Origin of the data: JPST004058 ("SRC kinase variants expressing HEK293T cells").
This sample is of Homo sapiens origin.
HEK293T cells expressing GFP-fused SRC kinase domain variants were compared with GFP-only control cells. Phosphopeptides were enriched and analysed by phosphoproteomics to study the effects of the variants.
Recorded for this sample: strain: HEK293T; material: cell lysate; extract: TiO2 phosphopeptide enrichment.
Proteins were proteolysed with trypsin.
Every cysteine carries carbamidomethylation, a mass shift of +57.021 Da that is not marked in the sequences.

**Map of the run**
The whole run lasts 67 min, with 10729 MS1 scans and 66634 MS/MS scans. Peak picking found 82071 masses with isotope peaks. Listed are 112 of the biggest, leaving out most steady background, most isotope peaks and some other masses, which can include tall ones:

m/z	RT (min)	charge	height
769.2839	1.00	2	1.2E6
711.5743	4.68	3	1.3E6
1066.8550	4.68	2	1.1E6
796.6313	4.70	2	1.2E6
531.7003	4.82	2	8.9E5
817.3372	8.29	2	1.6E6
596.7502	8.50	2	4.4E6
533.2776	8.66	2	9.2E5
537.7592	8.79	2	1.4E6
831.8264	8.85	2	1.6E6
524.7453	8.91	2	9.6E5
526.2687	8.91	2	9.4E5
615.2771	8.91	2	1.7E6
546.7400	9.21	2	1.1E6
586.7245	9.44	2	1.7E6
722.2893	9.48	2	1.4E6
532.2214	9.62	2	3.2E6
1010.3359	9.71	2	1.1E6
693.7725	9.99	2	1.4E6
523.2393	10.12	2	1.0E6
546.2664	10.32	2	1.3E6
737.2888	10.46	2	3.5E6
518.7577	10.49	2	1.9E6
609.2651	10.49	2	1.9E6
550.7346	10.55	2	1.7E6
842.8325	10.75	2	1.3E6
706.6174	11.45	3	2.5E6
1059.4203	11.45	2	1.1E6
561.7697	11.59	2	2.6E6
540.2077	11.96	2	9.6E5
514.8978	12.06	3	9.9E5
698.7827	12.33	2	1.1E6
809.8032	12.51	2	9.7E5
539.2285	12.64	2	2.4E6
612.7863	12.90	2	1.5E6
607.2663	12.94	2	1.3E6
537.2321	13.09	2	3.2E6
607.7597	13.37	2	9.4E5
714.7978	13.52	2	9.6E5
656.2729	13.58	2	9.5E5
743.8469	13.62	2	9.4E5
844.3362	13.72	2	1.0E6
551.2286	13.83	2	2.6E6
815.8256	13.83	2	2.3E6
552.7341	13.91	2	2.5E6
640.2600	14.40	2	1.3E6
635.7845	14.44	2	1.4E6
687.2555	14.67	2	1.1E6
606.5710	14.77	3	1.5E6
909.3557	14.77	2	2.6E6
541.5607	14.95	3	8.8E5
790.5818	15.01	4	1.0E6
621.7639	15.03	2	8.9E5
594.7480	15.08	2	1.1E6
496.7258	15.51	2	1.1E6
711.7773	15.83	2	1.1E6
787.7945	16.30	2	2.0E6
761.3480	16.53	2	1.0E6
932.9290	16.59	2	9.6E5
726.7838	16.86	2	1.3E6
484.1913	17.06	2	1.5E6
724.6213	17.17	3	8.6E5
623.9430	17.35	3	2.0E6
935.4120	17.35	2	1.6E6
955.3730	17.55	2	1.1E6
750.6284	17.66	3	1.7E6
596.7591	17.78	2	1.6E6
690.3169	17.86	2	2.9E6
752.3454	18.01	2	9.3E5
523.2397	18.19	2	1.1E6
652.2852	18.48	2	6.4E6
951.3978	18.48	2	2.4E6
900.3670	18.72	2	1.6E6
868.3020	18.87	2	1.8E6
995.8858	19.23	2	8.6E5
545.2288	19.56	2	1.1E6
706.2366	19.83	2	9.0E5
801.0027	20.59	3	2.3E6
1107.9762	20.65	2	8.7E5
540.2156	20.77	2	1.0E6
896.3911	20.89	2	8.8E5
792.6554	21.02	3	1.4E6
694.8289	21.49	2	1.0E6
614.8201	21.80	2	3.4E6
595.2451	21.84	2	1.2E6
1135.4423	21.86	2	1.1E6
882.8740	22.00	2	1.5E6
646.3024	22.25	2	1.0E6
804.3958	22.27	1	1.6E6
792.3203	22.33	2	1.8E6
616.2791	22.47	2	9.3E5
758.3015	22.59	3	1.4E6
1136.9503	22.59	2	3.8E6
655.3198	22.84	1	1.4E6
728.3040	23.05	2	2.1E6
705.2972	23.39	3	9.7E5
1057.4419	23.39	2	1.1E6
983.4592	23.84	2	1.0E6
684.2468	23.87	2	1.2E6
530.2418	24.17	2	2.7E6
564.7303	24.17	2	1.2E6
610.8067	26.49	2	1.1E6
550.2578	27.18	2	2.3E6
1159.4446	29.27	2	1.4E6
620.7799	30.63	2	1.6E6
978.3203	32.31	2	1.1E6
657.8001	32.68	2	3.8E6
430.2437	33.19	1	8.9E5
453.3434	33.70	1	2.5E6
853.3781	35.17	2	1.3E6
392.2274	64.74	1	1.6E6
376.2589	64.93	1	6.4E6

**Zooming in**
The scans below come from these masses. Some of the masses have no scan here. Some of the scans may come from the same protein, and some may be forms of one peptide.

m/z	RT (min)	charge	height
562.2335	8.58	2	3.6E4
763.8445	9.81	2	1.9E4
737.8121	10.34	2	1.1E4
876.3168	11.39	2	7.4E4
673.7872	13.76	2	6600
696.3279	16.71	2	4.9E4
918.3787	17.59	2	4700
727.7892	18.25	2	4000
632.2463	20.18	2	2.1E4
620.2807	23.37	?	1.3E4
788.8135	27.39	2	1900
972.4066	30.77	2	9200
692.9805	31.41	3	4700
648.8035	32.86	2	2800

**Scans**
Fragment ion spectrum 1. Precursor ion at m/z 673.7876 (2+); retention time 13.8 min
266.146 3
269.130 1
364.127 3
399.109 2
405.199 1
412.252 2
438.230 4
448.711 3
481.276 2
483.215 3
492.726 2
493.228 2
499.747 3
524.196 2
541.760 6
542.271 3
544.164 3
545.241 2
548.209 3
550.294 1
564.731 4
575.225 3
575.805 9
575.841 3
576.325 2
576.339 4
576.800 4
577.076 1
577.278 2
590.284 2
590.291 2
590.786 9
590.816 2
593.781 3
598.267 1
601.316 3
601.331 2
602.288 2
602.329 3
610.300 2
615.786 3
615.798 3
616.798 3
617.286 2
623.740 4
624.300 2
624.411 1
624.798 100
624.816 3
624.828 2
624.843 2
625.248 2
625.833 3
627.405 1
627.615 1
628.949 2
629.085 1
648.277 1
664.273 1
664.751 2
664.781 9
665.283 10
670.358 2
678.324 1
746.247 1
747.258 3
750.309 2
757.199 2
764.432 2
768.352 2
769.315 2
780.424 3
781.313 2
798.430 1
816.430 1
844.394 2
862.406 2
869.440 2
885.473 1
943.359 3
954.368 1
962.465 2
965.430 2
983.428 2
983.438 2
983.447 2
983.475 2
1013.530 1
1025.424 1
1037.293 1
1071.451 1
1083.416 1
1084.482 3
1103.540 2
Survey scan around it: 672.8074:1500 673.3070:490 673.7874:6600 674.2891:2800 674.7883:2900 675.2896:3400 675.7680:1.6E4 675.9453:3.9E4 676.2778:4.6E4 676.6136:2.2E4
Identified fragments: 624.80 (prec-H3PO4++); 665.28 (prec-NH3++); 664.78 (prec-H2O++); 541.76 (y9++); 601.32 (y5+); 483.22 (y8-H2O++); 266.15 (b3-H3PO4+); 364.13 (b3+); 448.71 (y7++); 481.28 (b5-H3PO4+); 590.28 (y10++); 965.43 (y8-H2O+); 983.45 (y8+); 750.31 (y6-H2O+); 844.39 (b8-H3PO4+); 885.47 (y8-H3PO4+); 405.20 (y3+); 648.28 (b6-H3PO4+); 798.43 (y7-H3PO4+); 746.25 (b6+)
Possible identities:
* S[+79.9663]PVSKS[+79.9663]PVEEK: 99%

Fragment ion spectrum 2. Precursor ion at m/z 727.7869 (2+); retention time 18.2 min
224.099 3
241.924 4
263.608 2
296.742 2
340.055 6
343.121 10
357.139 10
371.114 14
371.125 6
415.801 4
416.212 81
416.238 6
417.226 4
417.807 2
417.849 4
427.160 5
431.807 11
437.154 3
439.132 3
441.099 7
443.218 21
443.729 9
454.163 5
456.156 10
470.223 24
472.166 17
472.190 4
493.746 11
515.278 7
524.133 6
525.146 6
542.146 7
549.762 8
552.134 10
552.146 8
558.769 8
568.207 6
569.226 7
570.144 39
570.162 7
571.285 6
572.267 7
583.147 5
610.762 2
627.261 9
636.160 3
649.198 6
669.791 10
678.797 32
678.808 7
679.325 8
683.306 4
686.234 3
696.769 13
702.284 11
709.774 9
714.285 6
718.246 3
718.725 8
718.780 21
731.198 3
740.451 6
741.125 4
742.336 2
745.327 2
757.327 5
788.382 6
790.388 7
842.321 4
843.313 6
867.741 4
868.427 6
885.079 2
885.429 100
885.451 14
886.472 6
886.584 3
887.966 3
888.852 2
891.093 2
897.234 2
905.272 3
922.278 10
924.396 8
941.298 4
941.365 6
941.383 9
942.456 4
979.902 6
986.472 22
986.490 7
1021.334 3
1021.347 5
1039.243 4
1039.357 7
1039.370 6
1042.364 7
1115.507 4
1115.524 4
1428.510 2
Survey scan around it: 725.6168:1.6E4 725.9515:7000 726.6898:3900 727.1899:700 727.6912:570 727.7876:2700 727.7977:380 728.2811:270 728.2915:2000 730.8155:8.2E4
Identified fragments: 885.43 (y9+); 416.21 (y4+); 570.14 (b5+); 678.80 (prec-H3PO4++); 470.22 (internal PGSEV); 986.47 (y10+); 443.22 (y9++); 718.78 (prec-H2O++); 472.17 (b5-H3PO4+); 493.75 (y10++); 922.28 (b9-H2O+); 552.13 (b5-H2O+); 941.38 (b10-H3PO4+); 549.76 (y11-NH3++); 1039.36 (b10+); 569.23 (b6-H3PO4+); 542.15 (a5+); 515.28 (y5+); 788.38 (y8+); 340.06 (b3+); 371.13 (b4-H3PO4+); 649.20 (b6-H2O+); 1021.35 (b10-H2O+); 842.32 (b9-H3PO4+); 1115.52 (y11+)
Possible identities:
* S[+79.9663]GDETPGSEVPGDK: 90%

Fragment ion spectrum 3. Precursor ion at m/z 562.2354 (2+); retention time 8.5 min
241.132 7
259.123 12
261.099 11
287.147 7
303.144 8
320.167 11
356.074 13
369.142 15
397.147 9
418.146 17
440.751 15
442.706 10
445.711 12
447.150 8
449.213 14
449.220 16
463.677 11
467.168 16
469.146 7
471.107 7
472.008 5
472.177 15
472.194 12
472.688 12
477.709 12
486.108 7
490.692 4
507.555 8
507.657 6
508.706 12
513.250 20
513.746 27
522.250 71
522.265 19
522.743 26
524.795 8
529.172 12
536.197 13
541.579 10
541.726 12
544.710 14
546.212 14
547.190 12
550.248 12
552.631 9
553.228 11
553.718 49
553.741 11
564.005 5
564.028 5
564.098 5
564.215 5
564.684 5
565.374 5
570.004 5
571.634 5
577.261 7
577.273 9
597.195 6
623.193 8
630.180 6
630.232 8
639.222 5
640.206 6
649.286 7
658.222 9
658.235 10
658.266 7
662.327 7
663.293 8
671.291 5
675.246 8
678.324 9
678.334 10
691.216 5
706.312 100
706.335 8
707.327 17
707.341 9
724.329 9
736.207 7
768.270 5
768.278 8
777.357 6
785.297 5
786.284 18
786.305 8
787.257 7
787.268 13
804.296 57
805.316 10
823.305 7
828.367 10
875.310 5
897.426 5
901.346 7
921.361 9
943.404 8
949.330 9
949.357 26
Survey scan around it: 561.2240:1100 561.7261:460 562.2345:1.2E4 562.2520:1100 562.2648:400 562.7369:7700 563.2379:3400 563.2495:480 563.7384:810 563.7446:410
Identified fragments: 706.31 (b5+); 804.30 (y5+); 553.72 (prec-NH3++); 949.36 (b6+); 513.25 (prec-H3PO4++); 786.28 (y5-H2O+); 418.15 (y2+); 449.21 (b3+); 787.27 (y5-NH3+); 529.17 (y3-H2O+); 547.19 (y3+); 472.19 (y6-NH3++); 320.17 (b2+); 553.23 (prec-H2O++); 577.27 (b4+); 658.22 (y4-NH3+); 675.25 (y4+); 303.14 (b2-NH3+); 630.18 (internal EQEY[+79.9663])
Possible identities:
* YREQEY[+79.9663]R: 99%

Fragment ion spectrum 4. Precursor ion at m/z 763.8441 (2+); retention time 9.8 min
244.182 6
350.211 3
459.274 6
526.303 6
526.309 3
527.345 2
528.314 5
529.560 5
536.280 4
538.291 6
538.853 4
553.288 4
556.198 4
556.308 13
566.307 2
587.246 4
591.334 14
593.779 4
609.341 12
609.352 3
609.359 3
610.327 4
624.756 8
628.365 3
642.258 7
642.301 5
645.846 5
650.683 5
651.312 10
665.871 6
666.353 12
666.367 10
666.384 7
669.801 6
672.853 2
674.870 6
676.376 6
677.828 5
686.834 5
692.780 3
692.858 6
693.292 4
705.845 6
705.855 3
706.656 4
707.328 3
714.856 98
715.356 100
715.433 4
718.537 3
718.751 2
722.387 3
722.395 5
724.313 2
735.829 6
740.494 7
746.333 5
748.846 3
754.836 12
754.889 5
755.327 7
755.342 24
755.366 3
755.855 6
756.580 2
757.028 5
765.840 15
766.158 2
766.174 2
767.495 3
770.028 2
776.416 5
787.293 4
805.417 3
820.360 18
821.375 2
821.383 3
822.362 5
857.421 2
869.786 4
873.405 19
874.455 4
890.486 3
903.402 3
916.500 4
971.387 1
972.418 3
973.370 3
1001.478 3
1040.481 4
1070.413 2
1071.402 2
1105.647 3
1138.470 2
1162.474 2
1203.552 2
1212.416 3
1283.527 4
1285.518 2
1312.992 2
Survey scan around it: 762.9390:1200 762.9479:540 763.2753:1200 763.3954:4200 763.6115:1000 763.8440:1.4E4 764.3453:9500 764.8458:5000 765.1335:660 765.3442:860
Identified fragments: 715.36 (prec-H3PO4++ isotope); 714.86 (prec-H3PO4++); 873.41 (b8-H3PO4+); 820.36 (y7+); 556.31 (y5+); 754.84 (prec-H2O++); 609.34 (b6-H3PO4+); 642.26 (b11++); 755.33 (prec-NH3++); 538.29 (y5-H2O+); 1283.53 (b11+); 903.40 (y8-H3PO4+); 707.33 (b6+); 526.31 (b5+); 722.39 (y7-H3PO4+); 971.39 (b8+)
Possible identities:
* GRPSKT[+79.9663]PS[+79.9663]PSQPK: 90%

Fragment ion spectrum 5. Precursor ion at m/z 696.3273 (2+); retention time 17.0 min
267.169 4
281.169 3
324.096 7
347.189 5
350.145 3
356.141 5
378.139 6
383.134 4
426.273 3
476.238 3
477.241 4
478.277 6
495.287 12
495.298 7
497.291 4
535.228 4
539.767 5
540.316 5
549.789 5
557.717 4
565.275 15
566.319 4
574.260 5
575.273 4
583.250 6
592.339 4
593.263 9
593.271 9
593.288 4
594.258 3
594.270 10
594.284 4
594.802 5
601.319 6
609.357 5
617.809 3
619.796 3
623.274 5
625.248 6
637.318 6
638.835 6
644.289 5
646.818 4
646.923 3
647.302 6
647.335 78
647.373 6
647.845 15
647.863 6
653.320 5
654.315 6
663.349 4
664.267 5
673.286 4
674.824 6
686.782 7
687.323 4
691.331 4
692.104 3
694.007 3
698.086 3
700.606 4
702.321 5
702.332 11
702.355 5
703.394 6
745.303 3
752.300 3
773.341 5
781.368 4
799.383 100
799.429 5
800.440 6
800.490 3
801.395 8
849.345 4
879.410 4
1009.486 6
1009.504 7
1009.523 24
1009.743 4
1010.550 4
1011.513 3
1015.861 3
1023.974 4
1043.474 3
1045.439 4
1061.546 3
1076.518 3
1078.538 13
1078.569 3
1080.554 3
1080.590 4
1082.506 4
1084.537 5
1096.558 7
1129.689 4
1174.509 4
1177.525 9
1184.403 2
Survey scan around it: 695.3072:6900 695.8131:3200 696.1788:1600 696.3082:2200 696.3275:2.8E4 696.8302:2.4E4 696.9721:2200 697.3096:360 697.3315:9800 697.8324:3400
Identified fragments: 799.38 (y7+); 647.34 (prec-H3PO4++); 1009.52 (y9+); 565.28 (a5+); 1078.54 (y10-H3PO4+); 702.33 (y6+); 593.27 (b5+); 495.30 (b5-H3PO4+); 539.77 (y10-H3PO4++); 644.29 (y11-NH3++); 347.19 (y3+); 623.27 (b11++); 781.37 (y7-H2O+); 383.13 (b3+); 687.32 (prec-H2O++); 592.34 (b6-H3PO4+); 1174.51 (b10+); 1076.52 (b10-H3PO4+); 476.24 (y4+)
Possible identities:
* SKS[+79.9663]PLPPEEEAK: 55%
* S[+79.9663]KSPLPPEEEAK: 40%
Too few site-determining ions to place the modification firmly.

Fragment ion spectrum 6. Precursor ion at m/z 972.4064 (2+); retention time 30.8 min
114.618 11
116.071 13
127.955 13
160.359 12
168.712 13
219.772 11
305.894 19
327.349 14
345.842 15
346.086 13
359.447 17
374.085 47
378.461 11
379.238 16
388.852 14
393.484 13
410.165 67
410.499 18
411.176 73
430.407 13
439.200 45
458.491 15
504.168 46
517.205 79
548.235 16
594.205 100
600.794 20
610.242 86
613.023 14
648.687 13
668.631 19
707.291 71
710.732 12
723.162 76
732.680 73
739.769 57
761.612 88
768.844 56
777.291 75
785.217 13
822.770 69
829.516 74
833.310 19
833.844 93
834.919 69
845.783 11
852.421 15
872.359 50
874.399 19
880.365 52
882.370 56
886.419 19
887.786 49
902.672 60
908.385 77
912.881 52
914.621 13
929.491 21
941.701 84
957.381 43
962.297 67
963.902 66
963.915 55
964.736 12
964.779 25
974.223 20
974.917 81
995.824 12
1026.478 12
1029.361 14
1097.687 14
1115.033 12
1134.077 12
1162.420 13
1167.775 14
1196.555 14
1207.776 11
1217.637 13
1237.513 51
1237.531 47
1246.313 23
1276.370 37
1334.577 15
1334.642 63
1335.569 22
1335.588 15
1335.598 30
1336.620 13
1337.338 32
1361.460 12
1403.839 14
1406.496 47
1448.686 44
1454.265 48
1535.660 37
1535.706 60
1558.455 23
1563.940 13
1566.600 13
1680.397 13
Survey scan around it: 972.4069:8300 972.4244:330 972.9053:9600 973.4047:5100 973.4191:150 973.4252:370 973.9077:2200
Identified fragments: 833.84 (y13++); 777.29 (b7-NH3+); 707.29 (b6+); 963.90 (prec-NH3++); 1237.53 (y9+); 1535.66 (y12+); 1335.57 (y10+ isotope); 1334.58 (y10+); 1335.59 (y10+ isotope)
Possible identities:
* NYMSNPSY[+79.9663]NYEIVNR: 50%
* NYMSNPSYNY[+79.9663]EIVNR: 40%
Too few site-determining ions to place the modification firmly.

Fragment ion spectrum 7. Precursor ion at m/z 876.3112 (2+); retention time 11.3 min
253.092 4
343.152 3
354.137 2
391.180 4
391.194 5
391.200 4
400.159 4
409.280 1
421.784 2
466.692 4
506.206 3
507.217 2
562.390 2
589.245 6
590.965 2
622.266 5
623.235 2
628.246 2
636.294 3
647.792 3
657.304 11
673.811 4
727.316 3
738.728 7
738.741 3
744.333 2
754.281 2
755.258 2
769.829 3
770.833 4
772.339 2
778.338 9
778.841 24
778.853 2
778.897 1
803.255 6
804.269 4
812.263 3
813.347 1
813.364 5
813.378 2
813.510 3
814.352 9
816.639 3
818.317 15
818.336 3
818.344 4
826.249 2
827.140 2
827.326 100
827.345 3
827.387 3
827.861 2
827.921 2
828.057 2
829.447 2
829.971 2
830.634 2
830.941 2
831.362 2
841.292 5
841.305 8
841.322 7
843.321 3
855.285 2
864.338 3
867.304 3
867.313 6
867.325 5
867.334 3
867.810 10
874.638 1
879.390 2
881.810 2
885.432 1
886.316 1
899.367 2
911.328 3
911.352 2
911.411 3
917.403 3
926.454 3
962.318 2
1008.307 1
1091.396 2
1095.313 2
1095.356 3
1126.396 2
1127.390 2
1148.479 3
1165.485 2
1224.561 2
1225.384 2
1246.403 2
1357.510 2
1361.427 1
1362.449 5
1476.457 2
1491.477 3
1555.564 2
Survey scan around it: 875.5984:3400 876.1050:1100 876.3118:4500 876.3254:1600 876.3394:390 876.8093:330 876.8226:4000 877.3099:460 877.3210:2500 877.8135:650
Identified fragments: 827.33 (prec-H3PO4++); 657.30 (b5+); 867.81 (prec-NH3++); 738.73 (y12++); 589.25 (y5-H3PO4+); 803.26 (b13++); 841.29 (y7+); 391.18 (y3+); 253.09 (internal DH); 400.16 (internal FDH); 391.20 (b3+); 867.30 (prec-H2O++); 506.21 (y4+); 727.32 (b6-NH3+); 812.26 (y13++); 911.33 (b7+); 1127.39 (y10-H3PO4+ isotope); 1126.40 (y10-H3PO4+); 1476.46 (y12+); 354.14 (internal HES); 1246.40 (b10+); 754.28 (b13-H3PO4++); 744.33 (b6+); 1095.31 (y9+); 1008.31 (y8+); 813.35 (b7-H3PO4+); 1361.43 (b11+)
Possible identities:
* KFDHESS[+79.9663]PGT[+79.9663]DEDK: 95%

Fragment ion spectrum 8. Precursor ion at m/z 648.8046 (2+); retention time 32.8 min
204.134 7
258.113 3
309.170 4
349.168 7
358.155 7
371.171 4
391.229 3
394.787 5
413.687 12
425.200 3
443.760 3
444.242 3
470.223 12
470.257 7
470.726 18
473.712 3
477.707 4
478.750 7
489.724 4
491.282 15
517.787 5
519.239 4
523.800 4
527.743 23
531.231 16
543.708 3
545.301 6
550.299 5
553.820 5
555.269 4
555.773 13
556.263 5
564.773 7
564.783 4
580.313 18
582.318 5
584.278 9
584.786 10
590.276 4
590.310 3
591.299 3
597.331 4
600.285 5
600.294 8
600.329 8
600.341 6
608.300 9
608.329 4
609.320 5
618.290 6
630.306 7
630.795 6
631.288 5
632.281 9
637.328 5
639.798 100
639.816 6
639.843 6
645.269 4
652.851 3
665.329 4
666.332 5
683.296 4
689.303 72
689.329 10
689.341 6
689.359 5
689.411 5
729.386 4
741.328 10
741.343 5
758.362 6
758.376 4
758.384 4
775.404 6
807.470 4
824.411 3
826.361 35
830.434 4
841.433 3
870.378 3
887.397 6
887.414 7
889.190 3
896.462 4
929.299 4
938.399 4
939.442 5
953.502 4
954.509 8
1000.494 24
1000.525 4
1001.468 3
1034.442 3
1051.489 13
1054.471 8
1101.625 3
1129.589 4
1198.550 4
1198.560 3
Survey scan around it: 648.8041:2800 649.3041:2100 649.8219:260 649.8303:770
Identified fragments: 639.80 (prec-H2O++); 689.30 (y5+); 826.36 (y6+); 527.74 (y8++); 580.31 (a5+); 413.69 (y6++); 470.22 (y7++); 584.28 (y9++); 608.30 (b5+); 632.28 (y4+); 1054.47 (y8+); 358.16 (b3+); 637.33 (a6+); 939.44 (y7+); 665.33 (b6+)
Possible identities:
* ELDLHGLY[+79.9663]TR: 99%

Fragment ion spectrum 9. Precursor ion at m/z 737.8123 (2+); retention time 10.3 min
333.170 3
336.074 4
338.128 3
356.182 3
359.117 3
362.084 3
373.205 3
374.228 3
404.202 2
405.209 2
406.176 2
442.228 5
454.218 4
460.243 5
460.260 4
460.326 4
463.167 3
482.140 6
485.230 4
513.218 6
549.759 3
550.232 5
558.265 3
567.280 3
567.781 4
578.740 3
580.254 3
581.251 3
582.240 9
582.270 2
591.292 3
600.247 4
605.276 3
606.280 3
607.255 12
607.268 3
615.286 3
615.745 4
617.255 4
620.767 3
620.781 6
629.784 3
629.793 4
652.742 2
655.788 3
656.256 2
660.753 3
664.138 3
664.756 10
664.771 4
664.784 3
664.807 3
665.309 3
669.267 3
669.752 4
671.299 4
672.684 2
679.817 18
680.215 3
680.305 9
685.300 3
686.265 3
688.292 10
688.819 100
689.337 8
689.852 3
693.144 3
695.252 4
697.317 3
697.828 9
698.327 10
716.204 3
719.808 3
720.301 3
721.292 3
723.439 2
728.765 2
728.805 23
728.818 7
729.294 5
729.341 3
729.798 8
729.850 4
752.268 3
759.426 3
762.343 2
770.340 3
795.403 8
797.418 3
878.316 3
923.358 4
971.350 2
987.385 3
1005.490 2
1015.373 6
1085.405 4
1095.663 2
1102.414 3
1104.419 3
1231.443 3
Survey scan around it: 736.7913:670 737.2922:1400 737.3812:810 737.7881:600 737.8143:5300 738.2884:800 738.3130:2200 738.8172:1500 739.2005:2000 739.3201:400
Identified fragments: 688.82 (prec-H3PO4++); 728.81 (prec-H2O++); 607.26 (y11++); 664.76 (b12++); 582.24 (b6-H3PO4+); 795.40 (y7+); 729.80 (prec-NH3++ isotope); 1015.37 (b9+); 513.22 (b5+); 442.23 (y4-H2O+); 729.29 (prec-NH3++); 460.24 (y4+); 550.23 (y9++); 600.25 (b11++); 558.27 (y11-H3PO4++); 615.29 (y12-H3PO4++); 987.39 (a9+); 362.08 (internal GHS[+79.9663]); 356.18 (y3-NH3+); 878.32 (b8+); 578.74 (y10++); 1102.41 (b10+); 373.21 (y3+); 680.22 (b6+); 656.26 (b12-NH3++)
Possible identities:
* FNGGHS[+79.9663]PTHSPEK: 99%

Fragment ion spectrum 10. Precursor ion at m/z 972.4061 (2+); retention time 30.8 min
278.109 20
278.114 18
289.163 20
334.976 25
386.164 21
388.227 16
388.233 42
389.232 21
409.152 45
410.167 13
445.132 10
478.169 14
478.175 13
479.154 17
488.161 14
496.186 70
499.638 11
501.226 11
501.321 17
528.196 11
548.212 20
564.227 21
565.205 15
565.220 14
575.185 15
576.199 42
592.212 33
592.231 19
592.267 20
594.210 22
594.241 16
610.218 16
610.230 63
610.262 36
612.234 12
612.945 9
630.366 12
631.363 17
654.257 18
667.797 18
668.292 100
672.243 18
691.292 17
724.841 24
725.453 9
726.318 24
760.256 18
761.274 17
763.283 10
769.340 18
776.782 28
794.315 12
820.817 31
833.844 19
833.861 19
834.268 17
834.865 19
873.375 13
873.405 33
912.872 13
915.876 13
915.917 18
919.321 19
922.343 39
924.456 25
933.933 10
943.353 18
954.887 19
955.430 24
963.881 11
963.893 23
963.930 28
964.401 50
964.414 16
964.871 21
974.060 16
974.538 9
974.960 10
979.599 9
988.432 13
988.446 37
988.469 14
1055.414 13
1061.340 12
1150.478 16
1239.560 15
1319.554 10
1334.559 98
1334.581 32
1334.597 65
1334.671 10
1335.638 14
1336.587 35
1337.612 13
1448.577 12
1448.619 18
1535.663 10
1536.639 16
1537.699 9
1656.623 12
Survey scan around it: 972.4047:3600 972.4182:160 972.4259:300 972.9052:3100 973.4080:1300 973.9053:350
Identified fragments: 496.19 (b4+); 610.23 (b5+); 964.40 (prec-NH3++ isotope); 409.15 (b3+); 388.23 (y3+); 610.26 (y9-H2O++); 592.21 (b5-H2O+); 1334.58 (y10+); 963.89 (prec-NH3++); 289.16 (y2+); 833.84 (y13++); 667.80 (y10++); 1448.62 (y11+); 278.11 (b2+); 834.27 (internal PSY[+79.9663]NYE); 501.32 (y4+); 479.15 (b4-NH3+); 1150.48 (y8+); 478.18 (b4-H2O+); 630.37 (y5+); 794.32 (b7+); 1535.66 (y12+)
Possible identities:
* NYMSNPSY[+79.9663]NYEIVNR: 70%
* NYMSNPSYNY[+79.9663]EIVNR: 30%
Too few site-determining ions to place the modification firmly.

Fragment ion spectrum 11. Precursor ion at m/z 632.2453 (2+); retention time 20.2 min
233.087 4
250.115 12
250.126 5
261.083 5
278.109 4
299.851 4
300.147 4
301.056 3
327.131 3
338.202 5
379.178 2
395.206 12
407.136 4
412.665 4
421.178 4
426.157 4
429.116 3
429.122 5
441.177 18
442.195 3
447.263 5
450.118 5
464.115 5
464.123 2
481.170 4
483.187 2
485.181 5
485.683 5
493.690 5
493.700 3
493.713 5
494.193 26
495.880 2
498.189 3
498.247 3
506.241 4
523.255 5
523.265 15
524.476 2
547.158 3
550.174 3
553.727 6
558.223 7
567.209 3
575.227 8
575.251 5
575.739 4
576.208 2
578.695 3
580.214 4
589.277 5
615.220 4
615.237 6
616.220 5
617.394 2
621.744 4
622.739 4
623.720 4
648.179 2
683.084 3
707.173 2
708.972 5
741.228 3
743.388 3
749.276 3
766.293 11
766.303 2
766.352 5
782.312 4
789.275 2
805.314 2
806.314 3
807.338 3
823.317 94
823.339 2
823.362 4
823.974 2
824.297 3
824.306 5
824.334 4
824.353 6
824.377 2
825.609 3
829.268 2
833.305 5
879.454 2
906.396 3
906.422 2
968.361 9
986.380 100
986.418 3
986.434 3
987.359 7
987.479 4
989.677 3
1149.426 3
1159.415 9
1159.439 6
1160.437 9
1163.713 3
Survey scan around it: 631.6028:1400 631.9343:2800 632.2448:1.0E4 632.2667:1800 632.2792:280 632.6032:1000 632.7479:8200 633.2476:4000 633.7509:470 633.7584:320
Identified fragments: 986.38 (y7+); 823.32 (y6+); 441.18 (b3+); 523.27 (y4+); 395.21 (y3+); 250.12 (a2+); 766.29 (y5+); 575.23 (y8++); 485.68 (y7-NH3++ isotope); 261.08 (b2-NH3+); 493.69 (y7++); 485.18 (y7-NH3++); 481.17 (b4-NH3+); 506.24 (y4-NH3+); 278.11 (b2+); 623.72 (prec-NH3++); 327.13 (internal YY); 301.06 (internal GY[+79.9663]); 749.28 (y5-NH3+); 429.12 (internal GY[+79.9663]Q); 1149.43 (y8+); 741.23 (b5+); 498.19 (b4+); 464.12 (internal YGY[+79.9663])
Possible identities:
* NYYGY[+79.9663]QGYR: 99%

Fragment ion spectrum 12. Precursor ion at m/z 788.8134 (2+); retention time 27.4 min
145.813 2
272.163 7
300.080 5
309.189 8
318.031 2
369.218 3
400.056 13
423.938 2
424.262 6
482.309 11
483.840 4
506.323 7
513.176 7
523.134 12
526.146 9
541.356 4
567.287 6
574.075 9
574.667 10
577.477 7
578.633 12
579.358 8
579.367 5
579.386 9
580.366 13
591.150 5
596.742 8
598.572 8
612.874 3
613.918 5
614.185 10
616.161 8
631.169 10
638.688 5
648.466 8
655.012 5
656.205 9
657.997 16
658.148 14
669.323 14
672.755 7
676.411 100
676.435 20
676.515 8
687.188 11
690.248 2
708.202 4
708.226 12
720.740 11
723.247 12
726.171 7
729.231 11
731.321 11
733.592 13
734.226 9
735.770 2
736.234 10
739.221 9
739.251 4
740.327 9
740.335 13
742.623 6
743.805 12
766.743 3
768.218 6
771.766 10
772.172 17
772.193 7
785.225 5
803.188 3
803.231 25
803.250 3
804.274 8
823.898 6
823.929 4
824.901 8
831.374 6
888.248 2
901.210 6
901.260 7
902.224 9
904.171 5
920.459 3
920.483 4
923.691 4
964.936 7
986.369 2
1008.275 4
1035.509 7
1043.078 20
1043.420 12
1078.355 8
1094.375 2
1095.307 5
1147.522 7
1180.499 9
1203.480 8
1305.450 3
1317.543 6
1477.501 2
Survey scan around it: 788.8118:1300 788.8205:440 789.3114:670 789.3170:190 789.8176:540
Identified fragments: 676.41 (y6+); 803.23 (b8-H3PO4+); 772.17 (b7+); 482.31 (y4+); 579.36 (y5+); 1035.51 (y9+); 1317.54 (y11+); 901.21 (b8+); 1095.31 (b10+); 920.48 (y8+); 1305.45 (b12+); 1094.38 (b11-H3PO4+)
Possible identities:
* SGDS[+79.9663]DDDEPPPLPR: 85%
* S[+79.9663]GDSDDDEPPPLPR: 15%
Too few site-determining ions to place the modification firmly.

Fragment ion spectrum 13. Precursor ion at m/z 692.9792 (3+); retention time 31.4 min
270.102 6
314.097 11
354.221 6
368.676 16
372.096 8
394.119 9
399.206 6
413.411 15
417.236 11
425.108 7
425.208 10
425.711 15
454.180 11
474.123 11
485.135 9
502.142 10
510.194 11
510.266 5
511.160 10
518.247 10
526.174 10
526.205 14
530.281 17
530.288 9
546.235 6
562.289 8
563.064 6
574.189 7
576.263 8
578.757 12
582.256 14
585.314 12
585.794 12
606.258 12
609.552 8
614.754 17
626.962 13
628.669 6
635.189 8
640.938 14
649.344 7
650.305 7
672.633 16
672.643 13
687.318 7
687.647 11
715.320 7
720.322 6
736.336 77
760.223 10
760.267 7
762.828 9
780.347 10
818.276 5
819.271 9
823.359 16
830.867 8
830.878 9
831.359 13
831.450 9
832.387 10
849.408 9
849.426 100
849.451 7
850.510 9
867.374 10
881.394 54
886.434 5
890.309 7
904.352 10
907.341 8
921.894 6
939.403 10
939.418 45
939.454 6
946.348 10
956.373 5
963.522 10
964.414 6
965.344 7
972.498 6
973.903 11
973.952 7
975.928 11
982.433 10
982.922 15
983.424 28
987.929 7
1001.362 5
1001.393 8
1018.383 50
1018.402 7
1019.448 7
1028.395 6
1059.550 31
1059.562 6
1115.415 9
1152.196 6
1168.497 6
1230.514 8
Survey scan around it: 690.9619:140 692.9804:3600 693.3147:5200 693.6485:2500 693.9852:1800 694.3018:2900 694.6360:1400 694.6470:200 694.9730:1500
Identified fragments: 849.43 (y7+); 736.34 (y6+); 881.39 (y14++); 1018.38 (b8+); 530.28 (y9++); 368.68 (y6++); 585.79 (y10-NH3++); 585.31 (y10-H2O++); 687.65 (prec-NH3+++ isotope); 973.90 (y16-NH3++); 474.12 (internal TEY[+79.9663]); 832.39 (y7-NH3+); 982.43 (y16++); 425.21 (y7++); 780.35 (y12++); 518.25 (b5+); 1115.42 (b9+); 830.87 (y13++); 687.32 (prec-NH3+++); 890.31 (b7+); 1059.56 (y9+); 399.21 (y3+); 1001.36 (b8-NH3+)
Possible identities:
* LSDTTEY[+79.9663]QPILSSYSHR: 99%

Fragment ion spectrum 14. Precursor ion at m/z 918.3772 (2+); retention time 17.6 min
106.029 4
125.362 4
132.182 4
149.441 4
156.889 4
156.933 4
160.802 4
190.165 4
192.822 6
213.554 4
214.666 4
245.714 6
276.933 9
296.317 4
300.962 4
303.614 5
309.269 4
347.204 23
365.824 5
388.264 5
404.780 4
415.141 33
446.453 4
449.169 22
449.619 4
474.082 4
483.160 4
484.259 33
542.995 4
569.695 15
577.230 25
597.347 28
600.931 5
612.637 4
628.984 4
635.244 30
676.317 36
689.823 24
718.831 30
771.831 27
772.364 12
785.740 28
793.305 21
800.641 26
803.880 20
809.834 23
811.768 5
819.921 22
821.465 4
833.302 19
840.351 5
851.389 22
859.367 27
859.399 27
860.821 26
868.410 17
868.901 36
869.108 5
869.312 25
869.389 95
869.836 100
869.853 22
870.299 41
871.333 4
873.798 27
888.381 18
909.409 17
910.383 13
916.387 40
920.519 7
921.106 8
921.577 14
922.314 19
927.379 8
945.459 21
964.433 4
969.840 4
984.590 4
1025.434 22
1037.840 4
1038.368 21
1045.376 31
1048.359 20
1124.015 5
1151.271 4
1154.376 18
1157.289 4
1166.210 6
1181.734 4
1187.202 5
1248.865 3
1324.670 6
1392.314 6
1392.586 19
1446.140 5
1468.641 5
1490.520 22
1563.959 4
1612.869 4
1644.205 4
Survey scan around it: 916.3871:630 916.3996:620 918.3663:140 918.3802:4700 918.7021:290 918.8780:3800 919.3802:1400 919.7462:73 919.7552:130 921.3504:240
Identified fragments: 869.39 (prec-H3PO4++); 484.26 (y4+); 597.35 (y5+); 577.23 (b6-H2O+); 347.20 (y3+); 851.39 (y7+); 1025.43 (y9+); 793.31 (b8-H2O+)
Possible identities:
* AGYSTDESSSSS[+79.9663]LHATR: 40%
* AGYSTDESSSS[+79.9663]SLHATR: 25%
* AGYSTDESSS[+79.9663]SSLHATR: 10%
* AGYSTDESS[+79.9663]SSSLHATR: 5%
Too few site-determining ions to place the modification firmly.

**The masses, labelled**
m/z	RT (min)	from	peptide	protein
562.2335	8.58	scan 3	YREQEY[+79.9663]R	PPIG
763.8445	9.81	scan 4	GRPSKT[+79.9663]PS[+79.9663]PSQPK	PDS5B
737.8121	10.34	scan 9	FNGGHS[+79.9663]PTHSPEK	CD2AP
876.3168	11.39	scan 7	KFDHESS[+79.9663]PGT[+79.9663]DEDK	PPIG
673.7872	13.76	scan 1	S[+79.9663]PVSKS[+79.9663]PVEEK	NEFM
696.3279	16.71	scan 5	SKS[+79.9663]PLPPEEEAK (site uncertain)	HNRNPUL2
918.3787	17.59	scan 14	AGYSTDESSSSS[+79.9663]LHATR (only a guess)	FXR2, if the peptide is right
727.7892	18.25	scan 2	S[+79.9663]GDETPGSEVPGDK	HNRNPUL2
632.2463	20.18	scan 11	NYYGY[+79.9663]QGYR	HNRNPUL2
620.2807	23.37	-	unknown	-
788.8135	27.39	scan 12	SGDS[+79.9663]DDDEPPPLPR (site uncertain)	PGRMC1
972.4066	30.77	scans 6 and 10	NYMSNPSY[+79.9663]NYEIVNR (site uncertain)	DYNC1H1
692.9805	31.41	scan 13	LSDTTEY[+79.9663]QPILSSYSHR	RPRD2
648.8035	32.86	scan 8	ELDLHGLY[+79.9663]TR	ARID2

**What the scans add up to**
- Scans 2, 5 and 11: 3 peptides of Heterogeneous nuclear ribonucleoprotein U-like protein 2 (HNRNPUL2, Q1KMD3). These scans cover residues 161-174, 226-237 and 739-747 of its 747 residues.
- Scans 3 and 7: 2 peptides of Peptidyl-prolyl cis-trans isomerase G (PPIG, Q13427). These scans cover residues 593-599 and 739-752 of its 754 residues.